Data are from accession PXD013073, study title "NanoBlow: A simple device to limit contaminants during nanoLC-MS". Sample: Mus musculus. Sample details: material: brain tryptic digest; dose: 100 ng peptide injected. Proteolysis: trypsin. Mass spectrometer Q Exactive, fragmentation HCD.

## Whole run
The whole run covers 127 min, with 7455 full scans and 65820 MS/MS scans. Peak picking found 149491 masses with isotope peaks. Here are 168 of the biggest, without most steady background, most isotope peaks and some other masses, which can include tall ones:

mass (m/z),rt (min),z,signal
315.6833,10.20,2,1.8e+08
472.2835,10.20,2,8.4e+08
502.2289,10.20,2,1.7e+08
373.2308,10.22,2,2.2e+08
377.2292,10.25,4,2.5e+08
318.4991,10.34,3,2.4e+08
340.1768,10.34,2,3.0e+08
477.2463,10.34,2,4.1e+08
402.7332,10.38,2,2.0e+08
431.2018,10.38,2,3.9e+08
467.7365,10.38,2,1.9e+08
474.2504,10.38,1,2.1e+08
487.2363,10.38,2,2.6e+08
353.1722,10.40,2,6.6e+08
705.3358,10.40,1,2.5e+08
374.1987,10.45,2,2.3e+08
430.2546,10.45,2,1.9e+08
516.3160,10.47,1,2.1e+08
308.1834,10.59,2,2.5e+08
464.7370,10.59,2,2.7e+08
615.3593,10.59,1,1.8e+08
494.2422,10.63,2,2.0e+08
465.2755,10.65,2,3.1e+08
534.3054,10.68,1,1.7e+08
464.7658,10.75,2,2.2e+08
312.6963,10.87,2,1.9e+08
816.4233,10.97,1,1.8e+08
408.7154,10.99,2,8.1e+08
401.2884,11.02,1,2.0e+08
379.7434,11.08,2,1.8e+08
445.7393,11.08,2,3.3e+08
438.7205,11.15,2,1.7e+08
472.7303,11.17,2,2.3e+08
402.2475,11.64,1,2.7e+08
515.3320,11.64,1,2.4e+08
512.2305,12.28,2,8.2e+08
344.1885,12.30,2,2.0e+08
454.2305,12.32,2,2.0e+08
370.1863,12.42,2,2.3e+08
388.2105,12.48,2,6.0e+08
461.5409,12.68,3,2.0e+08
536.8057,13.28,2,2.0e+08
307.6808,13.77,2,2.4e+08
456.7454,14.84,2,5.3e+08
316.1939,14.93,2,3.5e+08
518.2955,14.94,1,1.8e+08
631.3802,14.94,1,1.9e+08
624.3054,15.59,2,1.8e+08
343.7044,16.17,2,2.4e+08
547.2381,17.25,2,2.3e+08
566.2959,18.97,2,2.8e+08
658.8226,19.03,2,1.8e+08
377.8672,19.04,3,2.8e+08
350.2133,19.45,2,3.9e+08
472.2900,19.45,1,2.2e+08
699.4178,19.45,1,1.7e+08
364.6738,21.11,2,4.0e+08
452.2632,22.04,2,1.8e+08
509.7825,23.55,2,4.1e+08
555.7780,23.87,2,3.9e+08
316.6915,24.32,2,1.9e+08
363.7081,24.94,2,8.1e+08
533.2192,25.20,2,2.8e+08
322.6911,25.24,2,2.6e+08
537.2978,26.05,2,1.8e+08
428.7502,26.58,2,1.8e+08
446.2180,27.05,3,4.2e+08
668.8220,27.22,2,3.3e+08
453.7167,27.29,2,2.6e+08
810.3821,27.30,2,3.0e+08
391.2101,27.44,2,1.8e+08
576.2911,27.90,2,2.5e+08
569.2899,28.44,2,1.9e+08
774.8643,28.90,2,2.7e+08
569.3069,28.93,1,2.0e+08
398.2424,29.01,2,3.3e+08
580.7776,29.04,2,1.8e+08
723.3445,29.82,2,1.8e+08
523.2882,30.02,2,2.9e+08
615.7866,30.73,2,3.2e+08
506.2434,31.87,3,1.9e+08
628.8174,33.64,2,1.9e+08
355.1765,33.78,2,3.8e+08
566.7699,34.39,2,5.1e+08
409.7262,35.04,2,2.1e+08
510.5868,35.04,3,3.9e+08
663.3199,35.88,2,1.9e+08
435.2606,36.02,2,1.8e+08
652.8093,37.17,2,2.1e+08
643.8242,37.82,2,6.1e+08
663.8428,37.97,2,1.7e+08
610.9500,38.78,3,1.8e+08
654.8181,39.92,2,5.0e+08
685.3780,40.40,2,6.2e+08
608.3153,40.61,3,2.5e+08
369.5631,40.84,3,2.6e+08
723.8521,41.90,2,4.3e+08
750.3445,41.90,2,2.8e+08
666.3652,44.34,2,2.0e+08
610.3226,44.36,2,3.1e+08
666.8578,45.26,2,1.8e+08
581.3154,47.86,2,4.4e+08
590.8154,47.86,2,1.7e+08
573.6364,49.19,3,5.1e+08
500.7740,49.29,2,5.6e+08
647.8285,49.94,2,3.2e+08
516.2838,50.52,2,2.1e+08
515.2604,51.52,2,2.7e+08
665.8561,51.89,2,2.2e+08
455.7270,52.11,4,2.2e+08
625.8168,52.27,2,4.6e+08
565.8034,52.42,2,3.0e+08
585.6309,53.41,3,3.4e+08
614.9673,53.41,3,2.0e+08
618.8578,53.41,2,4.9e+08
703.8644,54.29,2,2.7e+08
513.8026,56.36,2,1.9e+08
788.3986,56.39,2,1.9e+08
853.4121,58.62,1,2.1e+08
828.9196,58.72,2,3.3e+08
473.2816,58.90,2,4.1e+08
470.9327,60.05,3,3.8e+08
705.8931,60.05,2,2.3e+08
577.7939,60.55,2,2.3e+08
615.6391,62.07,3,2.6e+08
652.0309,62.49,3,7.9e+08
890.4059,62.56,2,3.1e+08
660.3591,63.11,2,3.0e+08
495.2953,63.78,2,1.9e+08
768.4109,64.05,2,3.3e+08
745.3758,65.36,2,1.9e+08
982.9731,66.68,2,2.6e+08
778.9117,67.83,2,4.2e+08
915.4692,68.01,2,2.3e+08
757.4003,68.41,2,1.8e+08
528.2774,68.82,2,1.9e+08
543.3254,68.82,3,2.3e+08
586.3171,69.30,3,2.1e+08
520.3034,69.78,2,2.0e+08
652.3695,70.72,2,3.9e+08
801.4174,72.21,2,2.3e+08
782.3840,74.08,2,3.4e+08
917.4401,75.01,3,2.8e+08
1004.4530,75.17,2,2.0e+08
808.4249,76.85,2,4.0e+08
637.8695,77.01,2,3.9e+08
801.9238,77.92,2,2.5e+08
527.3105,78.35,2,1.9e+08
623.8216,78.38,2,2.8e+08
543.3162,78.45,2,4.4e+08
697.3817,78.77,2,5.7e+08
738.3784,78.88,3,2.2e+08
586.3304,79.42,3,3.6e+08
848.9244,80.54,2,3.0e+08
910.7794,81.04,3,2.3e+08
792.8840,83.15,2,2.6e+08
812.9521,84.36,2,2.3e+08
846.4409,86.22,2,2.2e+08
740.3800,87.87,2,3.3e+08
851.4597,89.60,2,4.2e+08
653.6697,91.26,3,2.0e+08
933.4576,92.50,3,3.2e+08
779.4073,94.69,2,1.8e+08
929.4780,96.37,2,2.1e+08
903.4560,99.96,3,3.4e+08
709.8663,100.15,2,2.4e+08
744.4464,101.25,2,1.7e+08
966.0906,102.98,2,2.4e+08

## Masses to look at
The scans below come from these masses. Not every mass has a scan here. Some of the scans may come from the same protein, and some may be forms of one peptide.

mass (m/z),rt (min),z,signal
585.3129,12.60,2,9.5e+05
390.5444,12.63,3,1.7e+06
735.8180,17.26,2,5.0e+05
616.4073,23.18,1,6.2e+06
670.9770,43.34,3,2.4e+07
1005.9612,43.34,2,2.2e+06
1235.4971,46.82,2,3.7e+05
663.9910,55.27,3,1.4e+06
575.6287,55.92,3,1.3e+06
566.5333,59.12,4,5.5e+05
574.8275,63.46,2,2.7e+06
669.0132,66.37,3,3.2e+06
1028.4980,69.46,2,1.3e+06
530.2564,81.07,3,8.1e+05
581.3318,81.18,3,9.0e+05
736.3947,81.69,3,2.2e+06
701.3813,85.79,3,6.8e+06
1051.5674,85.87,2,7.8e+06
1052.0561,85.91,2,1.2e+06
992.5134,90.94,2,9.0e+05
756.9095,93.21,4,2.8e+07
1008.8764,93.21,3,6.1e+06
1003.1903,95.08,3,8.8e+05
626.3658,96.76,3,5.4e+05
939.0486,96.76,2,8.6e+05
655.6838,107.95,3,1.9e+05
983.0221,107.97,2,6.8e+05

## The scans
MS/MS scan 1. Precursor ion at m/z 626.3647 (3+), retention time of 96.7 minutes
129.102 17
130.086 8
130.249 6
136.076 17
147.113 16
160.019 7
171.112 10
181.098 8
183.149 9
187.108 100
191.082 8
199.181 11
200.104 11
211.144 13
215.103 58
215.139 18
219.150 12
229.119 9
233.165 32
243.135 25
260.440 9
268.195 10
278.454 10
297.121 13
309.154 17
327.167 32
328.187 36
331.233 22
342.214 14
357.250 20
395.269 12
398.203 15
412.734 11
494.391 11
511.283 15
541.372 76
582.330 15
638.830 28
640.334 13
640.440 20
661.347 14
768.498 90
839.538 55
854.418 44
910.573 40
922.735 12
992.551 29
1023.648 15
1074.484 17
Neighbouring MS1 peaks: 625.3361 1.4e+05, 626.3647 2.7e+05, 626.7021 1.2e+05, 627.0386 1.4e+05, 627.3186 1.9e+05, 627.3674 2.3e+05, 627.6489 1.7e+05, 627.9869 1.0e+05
Peptide call: DVLEPTQALAAGAVPILAK (0.99)
Protein: A-kinase anchor protein 12 (Akap12, Q9WTQ5)
Peak annotations: 129.102 [y1-H2O], 130.086 [y1-NH3], 147.113 [y1], 171.112 [int. AV], 183.149 [int. PI-CO], 187.108 [a2], 200.104 [int. QA], 211.144 [int. PI], 215.103 [b2], 215.139 [int. LE-CO], 243.135 [int. LE], 309.154 [int. PTQ-H2O], 327.167 [int. PTQ], 328.187 [b3], 331.233 [y3], 398.203 [int. PTQA], 541.372 [y5], 640.440 [y6], 768.498 [y8], 839.538 [y9], 910.573 [y10], 1023.648 [y11]

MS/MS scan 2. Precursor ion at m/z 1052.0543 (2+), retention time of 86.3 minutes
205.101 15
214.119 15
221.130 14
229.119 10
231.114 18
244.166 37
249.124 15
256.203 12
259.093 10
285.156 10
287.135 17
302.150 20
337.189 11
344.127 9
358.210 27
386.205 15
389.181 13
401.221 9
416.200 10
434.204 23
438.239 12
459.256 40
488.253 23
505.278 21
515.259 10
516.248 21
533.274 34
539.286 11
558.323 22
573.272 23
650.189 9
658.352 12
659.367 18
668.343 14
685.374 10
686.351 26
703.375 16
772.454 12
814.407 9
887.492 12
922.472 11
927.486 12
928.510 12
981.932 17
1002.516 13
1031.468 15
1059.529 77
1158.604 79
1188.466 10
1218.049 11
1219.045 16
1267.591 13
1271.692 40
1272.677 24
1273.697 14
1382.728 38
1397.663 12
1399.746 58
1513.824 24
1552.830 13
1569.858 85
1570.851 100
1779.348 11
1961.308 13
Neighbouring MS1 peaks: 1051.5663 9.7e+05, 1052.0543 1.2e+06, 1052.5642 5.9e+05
Peptide call: FTANVGIQIVGDDLTVTNPK with an M+1 precursor (0.90)
Protein: Gamma-enolase (Eno2, P17183)
Peak annotations: 214.119 [int. NV], 221.130 [a2], 229.119 [int. DL], 231.114 [b2-H2O], 244.166 [y2], 249.124 [b2], 285.156 [int. ANV], 287.135 [int. TAN], 302.150 [b3-H2O], 358.210 [y3], 386.205 [int. TANV], 416.200 [b4-H2O], 434.204 [b4], 459.256 [y4], 505.278 [a5], 515.259 [b5-H2O], 516.248 [b5-NH3], 533.274 [b5], 558.323 [y5], 573.272 [b6-NH3], 659.367 [y6], 685.374 [b7-H2O], 686.351 [b7-NH3], 703.375 [b7], 772.454 [y7], 814.407 [b8-NH3], 887.492 [y8], 927.486 [y18²⁺], 1002.516 [y9], 1059.529 [y10], 1158.604 [y11], 1271.692 [y12], 1382.728 [y13-NH3], 1399.746 [y13], 1552.830 [y15-NH3], 1569.858 [y15], 1570.851 [y15 iso1]

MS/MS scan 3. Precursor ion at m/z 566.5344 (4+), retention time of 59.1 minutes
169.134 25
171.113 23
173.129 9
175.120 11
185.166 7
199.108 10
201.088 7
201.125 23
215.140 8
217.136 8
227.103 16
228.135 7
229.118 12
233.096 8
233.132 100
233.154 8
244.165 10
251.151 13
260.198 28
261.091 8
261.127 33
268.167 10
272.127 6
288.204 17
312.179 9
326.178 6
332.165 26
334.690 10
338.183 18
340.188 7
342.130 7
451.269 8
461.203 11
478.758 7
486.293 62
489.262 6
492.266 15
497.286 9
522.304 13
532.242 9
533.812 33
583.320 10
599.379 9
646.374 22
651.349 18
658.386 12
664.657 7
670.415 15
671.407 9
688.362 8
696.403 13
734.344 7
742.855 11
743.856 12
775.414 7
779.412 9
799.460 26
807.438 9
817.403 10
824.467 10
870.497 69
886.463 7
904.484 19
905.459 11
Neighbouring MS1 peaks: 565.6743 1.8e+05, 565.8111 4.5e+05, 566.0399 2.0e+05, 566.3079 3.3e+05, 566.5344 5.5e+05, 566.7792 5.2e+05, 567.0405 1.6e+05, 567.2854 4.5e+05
Peptide call: SIHLAEQPEDSTMQLADHIK (0.99)
Protein: Dynactin subunit 1 (Dctn1, O08788)
Peak annotations: 173.129 [a2], 201.125 [b2], 260.198 [y2], 326.178 [b6²⁺], 338.183 [b3], 340.188 [y6-NH3²⁺], 451.269 [b4], 522.304 [b5], 583.320 [y5], 651.349 [b6], 696.403 [y6], 734.344 [y13-NH3²⁺], 742.855 [y13²⁺], 779.412 [b7], 807.438 [y7-NH3], 824.467 [y7]

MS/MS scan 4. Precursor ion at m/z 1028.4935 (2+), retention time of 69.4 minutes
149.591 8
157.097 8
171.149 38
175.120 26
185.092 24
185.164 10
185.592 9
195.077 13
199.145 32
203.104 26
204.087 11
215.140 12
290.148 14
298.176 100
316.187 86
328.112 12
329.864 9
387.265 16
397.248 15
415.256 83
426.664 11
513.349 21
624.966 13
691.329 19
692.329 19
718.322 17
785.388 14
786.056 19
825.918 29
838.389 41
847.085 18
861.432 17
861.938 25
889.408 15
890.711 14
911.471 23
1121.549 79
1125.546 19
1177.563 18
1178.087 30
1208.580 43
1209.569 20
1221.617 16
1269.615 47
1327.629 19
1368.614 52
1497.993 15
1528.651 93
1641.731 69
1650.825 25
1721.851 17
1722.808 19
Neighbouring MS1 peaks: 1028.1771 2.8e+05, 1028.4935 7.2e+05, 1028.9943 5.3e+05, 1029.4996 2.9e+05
Peptide call: TTIVIC[Carbamidomethyl]C[Carbamidomethyl]SPSVFNEAETK (0.99)
Protein: Kinesin heavy chain isoform 5C (Kif5c, P28738)
Peak annotations: 185.092 [b2-H2O], 203.104 [b2], 215.140 [int. TI], 298.176 [b3-H2O], 316.187 [b3], 397.248 [b4-H2O], 415.256 [b4], 691.329 [y6], 838.389 [y7], 1121.549 [y10], 1208.580 [y11], 1368.614 [y12], 1528.651 [y13], 1641.731 [y14]

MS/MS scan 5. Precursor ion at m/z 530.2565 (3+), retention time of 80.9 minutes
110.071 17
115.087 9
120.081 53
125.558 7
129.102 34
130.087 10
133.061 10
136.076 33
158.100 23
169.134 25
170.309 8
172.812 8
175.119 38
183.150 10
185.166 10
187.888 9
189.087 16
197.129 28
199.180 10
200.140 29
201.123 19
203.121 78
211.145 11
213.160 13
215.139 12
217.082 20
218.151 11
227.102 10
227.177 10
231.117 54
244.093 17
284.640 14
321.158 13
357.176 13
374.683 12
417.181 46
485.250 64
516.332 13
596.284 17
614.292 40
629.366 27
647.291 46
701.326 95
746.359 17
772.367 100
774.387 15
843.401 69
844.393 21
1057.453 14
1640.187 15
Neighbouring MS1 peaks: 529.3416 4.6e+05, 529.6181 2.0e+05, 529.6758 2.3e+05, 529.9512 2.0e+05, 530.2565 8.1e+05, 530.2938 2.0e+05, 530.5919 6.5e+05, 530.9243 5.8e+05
Peptide call: MVIGMDVAASEFYR (0.99)
Protein: Gamma-enolase (Eno2, P17183)
Peak annotations: 120.081 [immonium F], 136.076 [immonium Y], 175.119 [y1], 185.166 [int. VI-CO], 189.087 [int. SE-CO], 203.121 [a2], 213.160 [int. VI], 217.082 [int. SE], 231.117 [b2], 321.158 [y2-NH3], 357.176 [int. DVAA], 417.181 [int. IGMD], 485.250 [y3], 596.284 [y4-H2O], 614.292 [y4], 647.291 [b6], 701.326 [y5], 746.359 [b7], 772.367 [y6], 843.401 [y7]

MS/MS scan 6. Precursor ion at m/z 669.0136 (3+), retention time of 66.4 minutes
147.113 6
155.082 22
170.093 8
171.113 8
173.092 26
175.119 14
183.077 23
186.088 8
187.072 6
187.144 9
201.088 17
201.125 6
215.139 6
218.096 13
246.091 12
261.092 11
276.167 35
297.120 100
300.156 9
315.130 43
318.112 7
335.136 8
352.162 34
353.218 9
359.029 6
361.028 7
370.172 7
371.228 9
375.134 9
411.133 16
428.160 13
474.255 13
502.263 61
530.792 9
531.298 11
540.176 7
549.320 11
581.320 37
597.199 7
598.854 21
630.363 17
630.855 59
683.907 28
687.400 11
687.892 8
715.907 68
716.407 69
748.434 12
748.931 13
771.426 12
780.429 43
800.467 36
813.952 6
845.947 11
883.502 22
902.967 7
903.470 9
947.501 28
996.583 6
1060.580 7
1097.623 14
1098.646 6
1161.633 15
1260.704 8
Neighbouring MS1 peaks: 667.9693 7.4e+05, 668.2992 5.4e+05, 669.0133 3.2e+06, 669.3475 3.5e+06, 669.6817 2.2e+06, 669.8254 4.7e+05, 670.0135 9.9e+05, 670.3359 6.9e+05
Peptide call: EANMEGIVTIM[Oxidation]GLKPETR (0.99)
Protein: Neural cell adhesion molecule 1 (Ncam1, P13595)
Peak annotations: 171.113 [int. GI], 173.092 [a2], 175.119 [y1], 183.077 [b2-H2O], 186.088 [int. AN], 187.072 [int. EG], 187.144 [int. TI-CO], 201.088 [b2], 201.125 [int. VT], 215.139 [int. TI], 218.096 [int. NM-CO], 246.091 [int. NM], 261.092 [int. ME], 276.167 [y2], 297.120 [b3-H2O], 300.156 [int. EGI], 315.130 [b3], 318.112 [int. MEG], 371.228 [int. GIVT], 375.134 [int. NME], 428.160 [b4-H2O], 474.255 [y8²⁺], 502.263 [y4], 530.792 [y9²⁺], 531.298 [y9²⁺ iso1], 549.320 [y10-CH4SO²⁺], 581.320 [y10²⁺], 598.854 [y11-CH4SO²⁺], 630.363 [y5], 630.855 [y11²⁺], 683.907 [y13-CH4SO²⁺], 687.400 [y12²⁺], 715.907 [y13²⁺], 716.407 [y13²⁺ iso1], 748.434 [y14-CH4SO²⁺], 748.931 [y14-CH4SO²⁺ iso1], 771.426 [y14-H2O²⁺], 780.429 [y14²⁺], 800.467 [y7], 813.952 [y15-CH4SO²⁺], 845.947 [y15²⁺], 883.502 [y8-CH4SO], 902.967 [y16²⁺], 903.470 [y16²⁺ iso1], 947.501 [y8], 996.583 [y9-CH4SO], 1060.580 [y9], 1161.633 [y10], 1260.704 [y11]

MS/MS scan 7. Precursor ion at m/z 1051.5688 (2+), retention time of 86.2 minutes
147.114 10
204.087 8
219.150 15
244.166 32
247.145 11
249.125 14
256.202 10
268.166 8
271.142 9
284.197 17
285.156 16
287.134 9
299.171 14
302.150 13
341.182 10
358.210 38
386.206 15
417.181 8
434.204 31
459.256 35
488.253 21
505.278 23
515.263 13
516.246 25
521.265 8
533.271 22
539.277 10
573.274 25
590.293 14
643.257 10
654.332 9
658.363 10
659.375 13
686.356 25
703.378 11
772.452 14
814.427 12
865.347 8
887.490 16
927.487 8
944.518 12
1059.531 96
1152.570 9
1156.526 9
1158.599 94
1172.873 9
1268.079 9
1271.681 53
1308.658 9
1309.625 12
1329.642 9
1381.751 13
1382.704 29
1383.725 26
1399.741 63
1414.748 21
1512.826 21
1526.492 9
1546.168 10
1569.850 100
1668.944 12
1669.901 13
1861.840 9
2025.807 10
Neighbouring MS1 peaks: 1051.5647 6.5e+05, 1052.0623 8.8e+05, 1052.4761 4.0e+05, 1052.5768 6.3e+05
Peptide call: FTANVGIQIVGDDLTVTNPK (0.99)
Protein: Gamma-enolase (Eno2, P17183)
Peak annotations: 147.114 [y1], 244.166 [y2], 249.125 [b2], 271.142 [int. NVG], 285.156 [int. ANV], 287.134 [int. TAN], 299.171 [int. GIQ], 302.150 [b3-H2O], 341.182 [y3-NH3], 358.210 [y3], 386.206 [int. TANV], 417.181 [b4-NH3], 434.204 [b4], 459.256 [y4], 505.278 [a5], 515.263 [b5-H2O], 516.246 [b5-NH3], 521.265 [y10-H2O²⁺], 533.271 [b5], 573.274 [b6-NH3], 590.293 [b6], 659.375 [y6], 686.356 [b7-NH3], 703.378 [b7], 772.452 [y7], 887.490 [y8], 944.518 [b9], 1059.531 [y10], 1158.599 [y11], 1271.681 [y12], 1382.704 [y13-NH3], 1399.741 [y13], 1512.826 [y14], 1569.850 [y15]

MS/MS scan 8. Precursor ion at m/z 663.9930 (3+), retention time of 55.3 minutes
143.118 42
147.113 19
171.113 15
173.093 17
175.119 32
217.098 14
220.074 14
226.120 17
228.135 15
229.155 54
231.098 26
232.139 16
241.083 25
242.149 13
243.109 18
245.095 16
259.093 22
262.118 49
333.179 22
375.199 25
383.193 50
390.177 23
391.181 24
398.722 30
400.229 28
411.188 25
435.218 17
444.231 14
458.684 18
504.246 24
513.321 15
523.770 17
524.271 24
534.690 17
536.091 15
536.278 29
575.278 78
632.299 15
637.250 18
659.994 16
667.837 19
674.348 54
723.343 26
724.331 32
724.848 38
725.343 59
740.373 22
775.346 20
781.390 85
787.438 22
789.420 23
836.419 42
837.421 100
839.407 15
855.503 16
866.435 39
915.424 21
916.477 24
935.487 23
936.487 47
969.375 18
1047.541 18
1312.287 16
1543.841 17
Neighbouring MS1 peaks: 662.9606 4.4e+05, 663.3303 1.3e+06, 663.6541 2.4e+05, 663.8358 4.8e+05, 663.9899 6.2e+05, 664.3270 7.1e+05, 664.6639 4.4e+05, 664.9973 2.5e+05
Peptide call: EEGIIDSSDKEIVAEAER (0.99)
Protein: Eukaryotic translation initiation factor 5 (Eif5, P59325)
Peak annotations: 175.119 [y1], 231.098 [a2], 241.083 [b2-H2O], 259.093 [b2], 375.199 [y3], 411.188 [b4-H2O], 504.246 [y4], 524.271 [b5-H2O], 575.278 [y5], 674.348 [y6], 724.848 [y13²⁺], 725.343 [y13²⁺ iso1], 781.390 [y14²⁺], 787.438 [y7], 866.435 [y16²⁺], 916.477 [y8]

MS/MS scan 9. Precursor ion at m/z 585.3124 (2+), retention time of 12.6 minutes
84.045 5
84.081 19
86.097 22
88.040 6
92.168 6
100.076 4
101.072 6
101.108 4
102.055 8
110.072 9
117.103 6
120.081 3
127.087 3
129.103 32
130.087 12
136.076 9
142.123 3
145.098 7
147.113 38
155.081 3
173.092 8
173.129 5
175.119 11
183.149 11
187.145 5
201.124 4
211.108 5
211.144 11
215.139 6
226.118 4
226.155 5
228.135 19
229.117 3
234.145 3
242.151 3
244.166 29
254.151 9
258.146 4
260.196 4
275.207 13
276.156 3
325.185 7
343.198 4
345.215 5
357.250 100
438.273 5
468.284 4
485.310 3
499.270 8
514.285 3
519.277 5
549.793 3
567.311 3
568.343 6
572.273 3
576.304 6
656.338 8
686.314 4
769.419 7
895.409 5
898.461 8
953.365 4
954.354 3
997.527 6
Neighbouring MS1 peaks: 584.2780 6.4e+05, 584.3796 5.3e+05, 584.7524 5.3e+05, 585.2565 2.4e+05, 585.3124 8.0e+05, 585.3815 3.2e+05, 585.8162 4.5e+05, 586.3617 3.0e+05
Peptide call: ATVELHEDKK (0.99)
Protein: [Pyruvate dehydrogenase (acetyl-transferring)] kinase isozyme 3, mitochondrial (Pdk3, Q922H2)
Peak annotations: 84.045 [immonium E-H2O], 84.081 [immonium K-NH3], 86.097 [immonium L/I], 88.040 [immonium D], 101.108 [immonium K], 102.055 [immonium E], 110.072 [immonium H], 129.103 [y1-H2O], 130.087 [y1-NH3], 145.098 [a2], 147.113 [y1], 155.081 [b2-H2O], 173.092 [b2], 244.166 [a3], 254.151 [b3-H2O], 275.207 [y2], 499.270 [y8²⁺], 514.285 [b5], 519.277 [y4], 549.793 [y9²⁺], 576.304 [p-H2O²⁺], 656.338 [y5], 769.419 [y6], 895.409 [b8], 898.461 [y7], 997.527 [y8]

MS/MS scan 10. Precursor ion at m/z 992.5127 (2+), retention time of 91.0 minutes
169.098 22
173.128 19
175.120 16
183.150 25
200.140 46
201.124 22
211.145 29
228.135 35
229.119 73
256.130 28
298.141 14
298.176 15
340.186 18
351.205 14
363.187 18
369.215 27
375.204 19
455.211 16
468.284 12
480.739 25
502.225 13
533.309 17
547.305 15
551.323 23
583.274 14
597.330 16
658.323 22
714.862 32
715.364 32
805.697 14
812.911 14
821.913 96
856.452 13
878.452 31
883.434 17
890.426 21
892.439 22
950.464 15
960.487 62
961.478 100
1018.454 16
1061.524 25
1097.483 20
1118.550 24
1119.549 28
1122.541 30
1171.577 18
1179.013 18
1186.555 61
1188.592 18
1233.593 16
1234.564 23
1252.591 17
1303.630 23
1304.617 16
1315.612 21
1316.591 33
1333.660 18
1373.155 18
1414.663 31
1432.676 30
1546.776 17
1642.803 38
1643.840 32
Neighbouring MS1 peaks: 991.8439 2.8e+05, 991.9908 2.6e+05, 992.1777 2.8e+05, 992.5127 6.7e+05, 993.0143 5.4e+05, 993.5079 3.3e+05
Peptide call: VELPLEDQVGDLEALSEK (0.90)
Protein: A-kinase anchor protein 12 (Akap12, Q9WTQ5)
Peak annotations: 201.124 [a2], 229.119 [b2], 340.186 [int. ELP], 363.187 [y3], 455.211 [int. PLED], 547.305 [y5], 583.274 [int. PLEDQ], 812.911 [y15-H2O²⁺], 821.913 [y15²⁺], 878.452 [y16²⁺], 961.478 [y9], 1171.577 [y11-NH3], 1188.592 [y11], 1303.630 [y12], 1414.663 [y13-H2O], 1432.676 [y13], 1642.803 [y15]

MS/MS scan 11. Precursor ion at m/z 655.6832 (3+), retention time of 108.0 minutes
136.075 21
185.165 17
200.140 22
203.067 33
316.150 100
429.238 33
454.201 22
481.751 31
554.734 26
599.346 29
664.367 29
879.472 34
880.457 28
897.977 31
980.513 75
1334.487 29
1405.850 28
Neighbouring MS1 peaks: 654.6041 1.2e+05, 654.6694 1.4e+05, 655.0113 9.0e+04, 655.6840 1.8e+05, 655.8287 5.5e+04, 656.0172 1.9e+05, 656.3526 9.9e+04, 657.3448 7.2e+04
Peptide call: SDLLVAADSITNTMSSLVK (0.90)
Protein: Dystrobrevin alpha (Dtna, Q9D2N4)
Peak annotations: 203.067 [b2], 316.150 [b3], 429.238 [b4], 481.751 [y9-H2O²⁺], 599.346 [b6], 664.367 [y6], 879.472 [y8], 980.513 [y9]

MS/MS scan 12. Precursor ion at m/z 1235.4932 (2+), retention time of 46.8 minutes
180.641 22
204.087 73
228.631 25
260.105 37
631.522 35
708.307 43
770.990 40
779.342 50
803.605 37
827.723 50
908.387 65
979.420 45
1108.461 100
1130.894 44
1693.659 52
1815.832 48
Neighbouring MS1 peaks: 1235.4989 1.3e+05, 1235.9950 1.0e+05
Peptide call: MQEEDQEEDQVEAEASADEMR with an M+1 precursor (0.85)
Protein: Calcium/calmodulin-dependent protein kinase type IV (Camk4, P08414)
Peak annotations: 260.105 [b2], 708.307 [y6], 779.342 [y7], 908.387 [y8], 979.420 [y9], 1108.461 [y10]

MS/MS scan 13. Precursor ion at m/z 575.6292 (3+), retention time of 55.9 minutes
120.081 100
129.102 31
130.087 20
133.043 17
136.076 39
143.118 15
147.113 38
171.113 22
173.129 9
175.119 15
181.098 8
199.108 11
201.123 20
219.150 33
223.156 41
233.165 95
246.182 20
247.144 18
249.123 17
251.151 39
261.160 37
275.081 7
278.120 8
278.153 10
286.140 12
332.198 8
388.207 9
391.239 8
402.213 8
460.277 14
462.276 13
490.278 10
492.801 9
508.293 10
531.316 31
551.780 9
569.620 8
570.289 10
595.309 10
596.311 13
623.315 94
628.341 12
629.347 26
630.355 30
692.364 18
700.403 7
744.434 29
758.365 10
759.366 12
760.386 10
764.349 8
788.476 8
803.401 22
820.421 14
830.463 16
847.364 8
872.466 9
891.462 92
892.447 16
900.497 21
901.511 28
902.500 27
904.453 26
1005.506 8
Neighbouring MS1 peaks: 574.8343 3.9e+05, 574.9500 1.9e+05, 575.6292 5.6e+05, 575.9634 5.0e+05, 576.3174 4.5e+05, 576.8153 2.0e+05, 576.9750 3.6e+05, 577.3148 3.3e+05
Peptide call: HIGSIDPTC[Carbamidomethyl]NVADVVK (0.99)
Protein: [Pyruvate dehydrogenase (acetyl-transferring)] kinase isozyme 3, mitochondrial (Pdk3, Q922H2)
Peak annotations: 129.102 [y1-H2O], 130.087 [y1-NH3], 133.043 [immonium C(cam)], 147.113 [y1], 173.129 [y3²⁺], 223.156 [a2], 246.182 [y2], 251.151 [b2], 286.140 [int. VAD], 460.277 [y4], 490.278 [b5-H2O], 508.293 [b5], 531.316 [y5], 551.780 [y10²⁺], 569.620 [p-H2O³⁺], 623.315 [b6], 744.434 [y7], 803.401 [b8-H2O], 904.453 [y8], 1005.506 [y9]

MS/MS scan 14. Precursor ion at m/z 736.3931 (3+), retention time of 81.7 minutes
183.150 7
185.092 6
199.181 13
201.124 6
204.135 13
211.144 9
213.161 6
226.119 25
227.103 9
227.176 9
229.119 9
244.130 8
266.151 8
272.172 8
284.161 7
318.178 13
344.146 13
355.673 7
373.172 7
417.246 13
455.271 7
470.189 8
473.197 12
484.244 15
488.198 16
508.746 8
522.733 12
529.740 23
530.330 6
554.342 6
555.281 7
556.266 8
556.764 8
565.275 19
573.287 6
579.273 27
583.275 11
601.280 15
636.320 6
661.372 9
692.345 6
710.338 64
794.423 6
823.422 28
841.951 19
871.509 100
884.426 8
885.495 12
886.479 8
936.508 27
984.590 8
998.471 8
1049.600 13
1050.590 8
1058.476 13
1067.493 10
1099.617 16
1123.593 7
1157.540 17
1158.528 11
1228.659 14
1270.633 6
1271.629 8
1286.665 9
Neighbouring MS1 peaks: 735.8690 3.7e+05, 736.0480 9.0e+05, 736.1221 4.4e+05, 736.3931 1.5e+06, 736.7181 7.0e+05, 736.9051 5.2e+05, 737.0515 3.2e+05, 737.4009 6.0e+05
Peptide call: not identified

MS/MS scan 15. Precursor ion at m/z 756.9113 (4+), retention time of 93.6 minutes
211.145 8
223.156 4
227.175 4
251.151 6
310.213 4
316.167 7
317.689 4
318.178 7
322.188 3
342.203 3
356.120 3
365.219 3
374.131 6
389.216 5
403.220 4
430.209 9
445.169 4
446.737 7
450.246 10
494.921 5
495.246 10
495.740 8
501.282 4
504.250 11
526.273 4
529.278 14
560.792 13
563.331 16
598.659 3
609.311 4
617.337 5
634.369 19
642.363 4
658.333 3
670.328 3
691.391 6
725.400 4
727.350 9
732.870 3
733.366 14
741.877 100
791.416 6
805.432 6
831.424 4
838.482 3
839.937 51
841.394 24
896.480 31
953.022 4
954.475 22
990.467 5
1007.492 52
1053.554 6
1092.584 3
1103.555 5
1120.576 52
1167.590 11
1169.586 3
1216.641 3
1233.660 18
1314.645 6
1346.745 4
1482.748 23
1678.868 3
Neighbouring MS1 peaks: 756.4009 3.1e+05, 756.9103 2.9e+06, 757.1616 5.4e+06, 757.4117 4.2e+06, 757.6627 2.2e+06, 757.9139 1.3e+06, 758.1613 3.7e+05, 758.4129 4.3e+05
Peptide call: HIAQLAGNSDLILPVPAFNVINGGSHAGNK (0.99)
Protein: Gamma-enolase (Eno2, P17183)
Peak annotations: 211.145 [int. LP], 223.156 [a2], 227.175 [int. LI], 251.151 [b2], 310.213 [int. LPV], 316.167 [int. PAF], 317.689 [b6²⁺], 318.178 [y3], 322.188 [b3], 342.203 [int. DLI], 365.219 [int. PVPA], 374.131 [int. GNSD], 389.216 [y4], 403.220 [b8²⁺], 430.209 [int. PAFN], 446.737 [b9²⁺], 450.246 [b4], 494.921 [y15³⁺], 495.246 [b10-H2O²⁺], 495.740 [b10-NH3²⁺], 504.250 [b10²⁺], 526.273 [y5], 529.278 [int. PAFNV], 560.792 [b11²⁺], 563.331 [b5], 617.337 [b12²⁺], 634.369 [b6], 642.363 [int. PAFNVI], 670.328 [y7], 691.391 [b7], 727.350 [y8], 732.870 [y15-H2O²⁺], 733.366 [y15-NH3²⁺], 741.877 [y15²⁺], 791.416 [y16²⁺], 805.432 [b8], 831.424 [y17-NH3²⁺], 839.937 [y17²⁺], 841.394 [y9], 896.480 [y18²⁺], 953.022 [y19²⁺], 954.475 [y10], 990.467 [b10-NH3], 1007.492 [b10], 1053.554 [y11], 1092.584 [a11], 1103.555 [b11-NH3], 1120.576 [b11], 1167.590 [y12], 1216.641 [b12-NH3], 1233.660 [b12], 1346.745 [b13], 1482.748 [y15], 1678.868 [y17]

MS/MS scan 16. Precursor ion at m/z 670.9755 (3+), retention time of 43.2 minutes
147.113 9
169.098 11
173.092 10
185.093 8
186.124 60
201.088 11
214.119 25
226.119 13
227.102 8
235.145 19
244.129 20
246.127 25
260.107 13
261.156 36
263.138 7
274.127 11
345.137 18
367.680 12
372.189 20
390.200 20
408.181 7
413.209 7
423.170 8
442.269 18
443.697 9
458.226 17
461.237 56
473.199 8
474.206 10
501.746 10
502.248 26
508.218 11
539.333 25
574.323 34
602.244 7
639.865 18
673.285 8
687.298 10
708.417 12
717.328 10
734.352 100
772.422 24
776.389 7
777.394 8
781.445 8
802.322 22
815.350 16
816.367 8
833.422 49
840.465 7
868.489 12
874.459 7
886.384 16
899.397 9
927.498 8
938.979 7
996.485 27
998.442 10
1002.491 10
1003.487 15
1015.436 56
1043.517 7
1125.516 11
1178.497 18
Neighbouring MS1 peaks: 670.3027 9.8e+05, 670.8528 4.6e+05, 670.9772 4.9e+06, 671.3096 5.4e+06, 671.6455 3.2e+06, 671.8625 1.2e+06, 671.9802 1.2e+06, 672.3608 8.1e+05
Peptide call: NVDKNDEAEYVC[Carbamidomethyl]IAENK (0.99)
Protein: Neural cell adhesion molecule 1 (Ncam1, P13595)
Peak annotations: 147.113 [y1], 173.092 [int. EA-CO], 186.124 [a2], 201.088 [int. EA], 214.119 [b2], 235.145 [int. YV-CO], 244.129 [y2-NH3], 260.107 [int. VC[Carbamidomethyl]], 261.156 [y2], 263.138 [int. YV], 367.680 [y6²⁺], 372.189 [y3-H2O], 390.200 [y3], 408.181 [b7²⁺], 423.170 [int. YVC[Carbamidomethyl]], 443.697 [b8²⁺], 461.237 [y4], 473.199 [int. DKND], 474.206 [int. C[Carbamidomethyl]IAE], 508.218 [b9²⁺], 574.323 [y5], 717.328 [y6-NH3], 734.352 [y6], 815.350 [b7], 833.422 [y7], 886.384 [b8], 899.397 [y15²⁺], 996.485 [y8], 1015.436 [b9], 1125.516 [y9], 1178.497 [b10]

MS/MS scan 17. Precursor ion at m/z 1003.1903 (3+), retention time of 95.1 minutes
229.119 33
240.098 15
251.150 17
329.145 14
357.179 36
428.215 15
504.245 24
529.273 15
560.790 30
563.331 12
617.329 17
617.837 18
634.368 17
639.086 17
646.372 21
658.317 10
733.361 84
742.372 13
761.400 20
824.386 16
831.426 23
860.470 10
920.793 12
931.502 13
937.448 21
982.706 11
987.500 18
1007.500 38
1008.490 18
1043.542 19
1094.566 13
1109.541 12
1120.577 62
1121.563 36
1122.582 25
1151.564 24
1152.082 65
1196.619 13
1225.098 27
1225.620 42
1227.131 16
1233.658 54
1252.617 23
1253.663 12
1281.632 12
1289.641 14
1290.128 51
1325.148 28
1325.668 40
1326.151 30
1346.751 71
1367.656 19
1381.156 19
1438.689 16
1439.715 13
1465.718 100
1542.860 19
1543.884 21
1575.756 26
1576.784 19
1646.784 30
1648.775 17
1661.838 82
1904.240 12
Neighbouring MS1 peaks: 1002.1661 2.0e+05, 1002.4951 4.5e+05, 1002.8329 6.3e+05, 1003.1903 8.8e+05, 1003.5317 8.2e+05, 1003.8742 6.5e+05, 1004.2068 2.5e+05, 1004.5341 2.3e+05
Peptide call: HIAQLAGNSDLILPVPAFNVIN[Ammonia-loss]GGSHAGNK (0.15) or HIAQLAGNSDLILPVPAFNVINGGSHAGN[Ammonia-loss]K (0.15)
Protein: Gamma-enolase (Eno2, P17183), if the peptide is right
Peak annotations (top candidate): 251.150 [b2], 504.245 [b10²⁺], 529.273 [int. PAFNV], 560.790 [b11²⁺], 563.331 [b5], 617.329 [b12²⁺], 634.368 [b6], 733.361 [y15²⁺], 831.426 [y17²⁺], 937.448 [y10], 1007.500 [b10], 1120.577 [b11], 1233.658 [b12], 1346.751 [b13], 1465.718 [y15], 1542.860 [b15], 1661.838 [y17]

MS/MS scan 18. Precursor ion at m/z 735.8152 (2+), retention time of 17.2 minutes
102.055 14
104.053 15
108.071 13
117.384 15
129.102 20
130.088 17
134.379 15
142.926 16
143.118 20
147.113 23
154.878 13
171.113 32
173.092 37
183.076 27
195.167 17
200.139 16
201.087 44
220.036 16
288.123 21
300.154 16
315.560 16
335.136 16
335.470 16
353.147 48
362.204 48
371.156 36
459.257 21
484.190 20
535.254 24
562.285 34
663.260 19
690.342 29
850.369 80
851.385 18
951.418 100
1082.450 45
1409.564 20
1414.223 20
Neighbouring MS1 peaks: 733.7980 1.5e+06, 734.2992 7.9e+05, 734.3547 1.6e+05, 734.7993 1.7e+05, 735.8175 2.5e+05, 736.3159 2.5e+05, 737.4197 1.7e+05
Peptide call: EASTMTC[Carbamidomethyl]QAESGAK (0.99)
Protein: G protein-regulated inducer of neurite outgrowth 3 (Gprin3, Q8BWS5)
Peak annotations: 102.055 [a1], 104.053 [immonium M], 129.102 [y1-H2O], 130.088 [y1-NH3], 147.113 [y1], 173.092 [a2], 183.076 [b2-H2O], 200.139 [y2-H2O], 201.087 [b2], 288.123 [b3], 362.204 [y4], 371.156 [b4-H2O], 562.285 [y6], 690.342 [y7], 850.369 [y8], 951.418 [y9], 1082.450 [y10]

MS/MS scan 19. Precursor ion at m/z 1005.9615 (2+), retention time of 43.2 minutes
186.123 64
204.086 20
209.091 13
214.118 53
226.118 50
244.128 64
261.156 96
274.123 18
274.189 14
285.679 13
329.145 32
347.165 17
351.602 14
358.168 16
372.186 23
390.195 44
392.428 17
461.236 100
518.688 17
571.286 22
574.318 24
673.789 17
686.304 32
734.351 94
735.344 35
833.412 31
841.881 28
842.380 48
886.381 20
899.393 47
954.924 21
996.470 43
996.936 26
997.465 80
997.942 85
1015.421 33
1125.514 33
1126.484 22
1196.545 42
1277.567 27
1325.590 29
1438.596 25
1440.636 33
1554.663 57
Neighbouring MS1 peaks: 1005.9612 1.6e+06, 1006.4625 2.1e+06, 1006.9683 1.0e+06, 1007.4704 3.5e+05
The same neutral mass as scan 16, in a different charge state and at about the same time. Recurring here: scan 16's y3, y4, y5, y6, y7, y8, y9 and y15²⁺.
Peptide call: NVDKNDEAEYVC[Carbamidomethyl]IAENK (0.99)
Protein: Neural cell adhesion molecule 1 (Ncam1, P13595)
Peak annotations: 186.123 [a2], 214.118 [b2], 244.128 [y2-NH3], 261.156 [y2], 329.145 [b3], 358.168 [int. DKN], 372.186 [y3-H2O], 390.195 [y3], 461.236 [y4], 571.286 [b5], 574.318 [y5], 686.304 [b6], 734.351 [y6], 833.412 [y7], 841.881 [y14²⁺], 842.380 [y14²⁺ iso1], 886.381 [b8], 899.393 [y15²⁺], 996.470 [y8], 996.936 [p-H2O²⁺], 1015.421 [b9], 1125.514 [y9], 1196.545 [y10], 1277.567 [b11], 1325.590 [y11], 1440.636 [y12], 1554.663 [y13]

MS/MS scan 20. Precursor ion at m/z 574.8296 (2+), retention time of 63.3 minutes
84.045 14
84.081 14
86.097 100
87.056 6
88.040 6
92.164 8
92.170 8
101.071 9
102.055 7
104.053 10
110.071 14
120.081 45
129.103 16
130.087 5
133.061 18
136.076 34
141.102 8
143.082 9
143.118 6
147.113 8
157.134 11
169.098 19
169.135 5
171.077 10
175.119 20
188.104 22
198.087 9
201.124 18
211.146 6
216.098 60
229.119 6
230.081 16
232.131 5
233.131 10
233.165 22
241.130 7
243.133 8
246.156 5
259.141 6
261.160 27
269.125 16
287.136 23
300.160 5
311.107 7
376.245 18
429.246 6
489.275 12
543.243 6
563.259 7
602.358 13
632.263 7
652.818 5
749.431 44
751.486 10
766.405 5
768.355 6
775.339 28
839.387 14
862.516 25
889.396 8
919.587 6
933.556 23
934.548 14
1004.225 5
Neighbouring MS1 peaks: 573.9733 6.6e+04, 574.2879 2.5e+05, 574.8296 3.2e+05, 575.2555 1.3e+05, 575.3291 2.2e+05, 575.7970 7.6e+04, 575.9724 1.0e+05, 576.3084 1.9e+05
Peptide call: NTAIFINISR (0.99)
Protein: Glyoxylate reductase/hydroxypyruvate reductase (Grhpr, Q91Z53)
Peak annotations: 86.097 [immonium L/I], 87.056 [a1], 120.081 [immonium F], 175.119 [y1], 188.104 [a2], 198.087 [b2-H2O], 201.124 [int. IS], 216.098 [b2], 233.165 [int. IF-CO], 259.141 [a3], 261.160 [int. IF], 269.125 [b3-H2O], 287.136 [b3], 489.275 [y4], 602.358 [y5], 749.431 [y6], 862.516 [y7], 933.556 [y8]

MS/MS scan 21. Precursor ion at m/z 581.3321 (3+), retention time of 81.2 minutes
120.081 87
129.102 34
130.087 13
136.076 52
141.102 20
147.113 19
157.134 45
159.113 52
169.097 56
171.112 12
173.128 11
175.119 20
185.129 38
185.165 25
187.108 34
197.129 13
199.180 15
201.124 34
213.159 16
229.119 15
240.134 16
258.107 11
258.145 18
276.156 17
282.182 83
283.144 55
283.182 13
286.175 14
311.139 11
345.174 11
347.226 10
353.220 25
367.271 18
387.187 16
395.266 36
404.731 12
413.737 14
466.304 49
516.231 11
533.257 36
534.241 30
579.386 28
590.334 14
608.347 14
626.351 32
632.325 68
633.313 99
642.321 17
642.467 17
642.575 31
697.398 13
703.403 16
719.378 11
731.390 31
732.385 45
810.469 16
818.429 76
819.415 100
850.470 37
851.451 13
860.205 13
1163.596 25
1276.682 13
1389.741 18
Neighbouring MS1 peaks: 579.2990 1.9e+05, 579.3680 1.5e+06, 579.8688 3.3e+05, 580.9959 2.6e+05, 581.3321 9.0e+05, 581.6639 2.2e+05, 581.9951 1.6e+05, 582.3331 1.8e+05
Peptide call: IAPALISSGISVVEQEK with an M+1 precursor (0.65) or IAPALISSGISVVEQ[Deamidated]EK (0.20)
Protein: Gamma-enolase (Eno2, P17183)
Peak annotations (top candidate): 129.102 [y1-H2O], 130.087 [y1-NH3], 147.113 [y1], 157.134 [a2], 185.129 [b2], 240.134 [int. APA], 258.145 [y2-H2O], 276.156 [y2], 282.182 [b3], 286.175 [int. SVV], 345.174 [int. ISSG], 353.220 [b4], 387.187 [y3-NH3], 395.266 [int. PALI], 466.304 [b5], 516.231 [y4-NH3], 533.257 [y4], 579.386 [b6], 632.325 [y5], 731.390 [y6], 810.469 [b9], 818.429 [y7]

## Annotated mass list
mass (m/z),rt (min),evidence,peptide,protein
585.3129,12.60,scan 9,ATVELHEDKK,Pdk3
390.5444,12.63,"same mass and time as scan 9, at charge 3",ATVELHEDKK,Pdk3
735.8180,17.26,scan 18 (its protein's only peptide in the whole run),EASTMTC[Carbamidomethyl]QAESGAK,Gprin3 (rests on one peptide)
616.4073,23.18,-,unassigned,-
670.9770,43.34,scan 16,NVDKNDEAEYVC[Carbamidomethyl]IAENK,Ncam1
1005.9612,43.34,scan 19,NVDKNDEAEYVC[Carbamidomethyl]IAENK,Ncam1
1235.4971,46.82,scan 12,MQEEDQEEDQVEAEASADEMR with an M+1 precursor,Camk4
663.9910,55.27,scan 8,EEGIIDSSDKEIVAEAER,Eif5
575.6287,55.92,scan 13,HIGSIDPTC[Carbamidomethyl]NVADVVK,Pdk3
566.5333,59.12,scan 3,SIHLAEQPEDSTMQLADHIK,Dctn1
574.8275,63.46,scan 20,NTAIFINISR,Grhpr
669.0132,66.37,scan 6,EANMEGIVTIM[Oxidation]GLKPETR,Ncam1
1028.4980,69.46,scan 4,TTIVIC[Carbamidomethyl]C[Carbamidomethyl]SPSVFNEAETK,Kif5c
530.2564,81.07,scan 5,MVIGMDVAASEFYR,Eno2
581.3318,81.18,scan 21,IAPALISSGISVVEQEK with an M+1 precursor (uncertain),Eno2
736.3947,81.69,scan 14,unassigned,-
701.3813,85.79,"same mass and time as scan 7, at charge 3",FTANVGIQIVGDDLTVTNPK,Eno2
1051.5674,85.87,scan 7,FTANVGIQIVGDDLTVTNPK,Eno2
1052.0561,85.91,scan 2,FTANVGIQIVGDDLTVTNPK with an M+1 precursor,Eno2
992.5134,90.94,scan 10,VELPLEDQVGDLEALSEK,Akap12
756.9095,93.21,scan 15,HIAQLAGNSDLILPVPAFNVINGGSHAGNK,Eno2
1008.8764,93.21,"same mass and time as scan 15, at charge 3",HIAQLAGNSDLILPVPAFNVINGGSHAGNK,Eno2
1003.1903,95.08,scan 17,HIAQLAGNSDLILPVPAFNVIN[Ammonia-loss]GGSHAGNK (only a guess),"Eno2, if the peptide is right"
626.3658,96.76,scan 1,DVLEPTQALAAGAVPILAK,Akap12
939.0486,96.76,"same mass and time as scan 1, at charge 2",DVLEPTQALAAGAVPILAK,Akap12
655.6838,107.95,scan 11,SDLLVAADSITNTMSSLVK,Dtna
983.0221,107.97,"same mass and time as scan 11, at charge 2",SDLLVAADSITNTMSSLVK,Dtna

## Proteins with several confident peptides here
- Scans 1 and 10: 2 peptides of A-kinase anchor protein 12 (Akap12, Q9WTQ5). These scans cover residues 356-373 and 1208-1226 of its 1684 residues.
- Scans 2, 5, 7, 15 and 21: 4 peptides of Gamma-enolase (Eno2, P17183). These scans cover residues 73-89, 133-162, 240-253 and 307-326 of its 434 residues. Scan 17 may belong here too.
- Scans 6, 16 and 19: 2 peptides of Neural cell adhesion molecule 1 (Ncam1, P13595). These scans cover residues 277-293 and 555-572 of its 1115 residues.
- Scans 9 and 13: 2 peptides of [Pyruvate dehydrogenase (acetyl-transferring)] kinase isozyme 3, mitochondrial (Pdk3, Q922H2). These scans cover residues 183-198 and 255-264 of its 415 residues.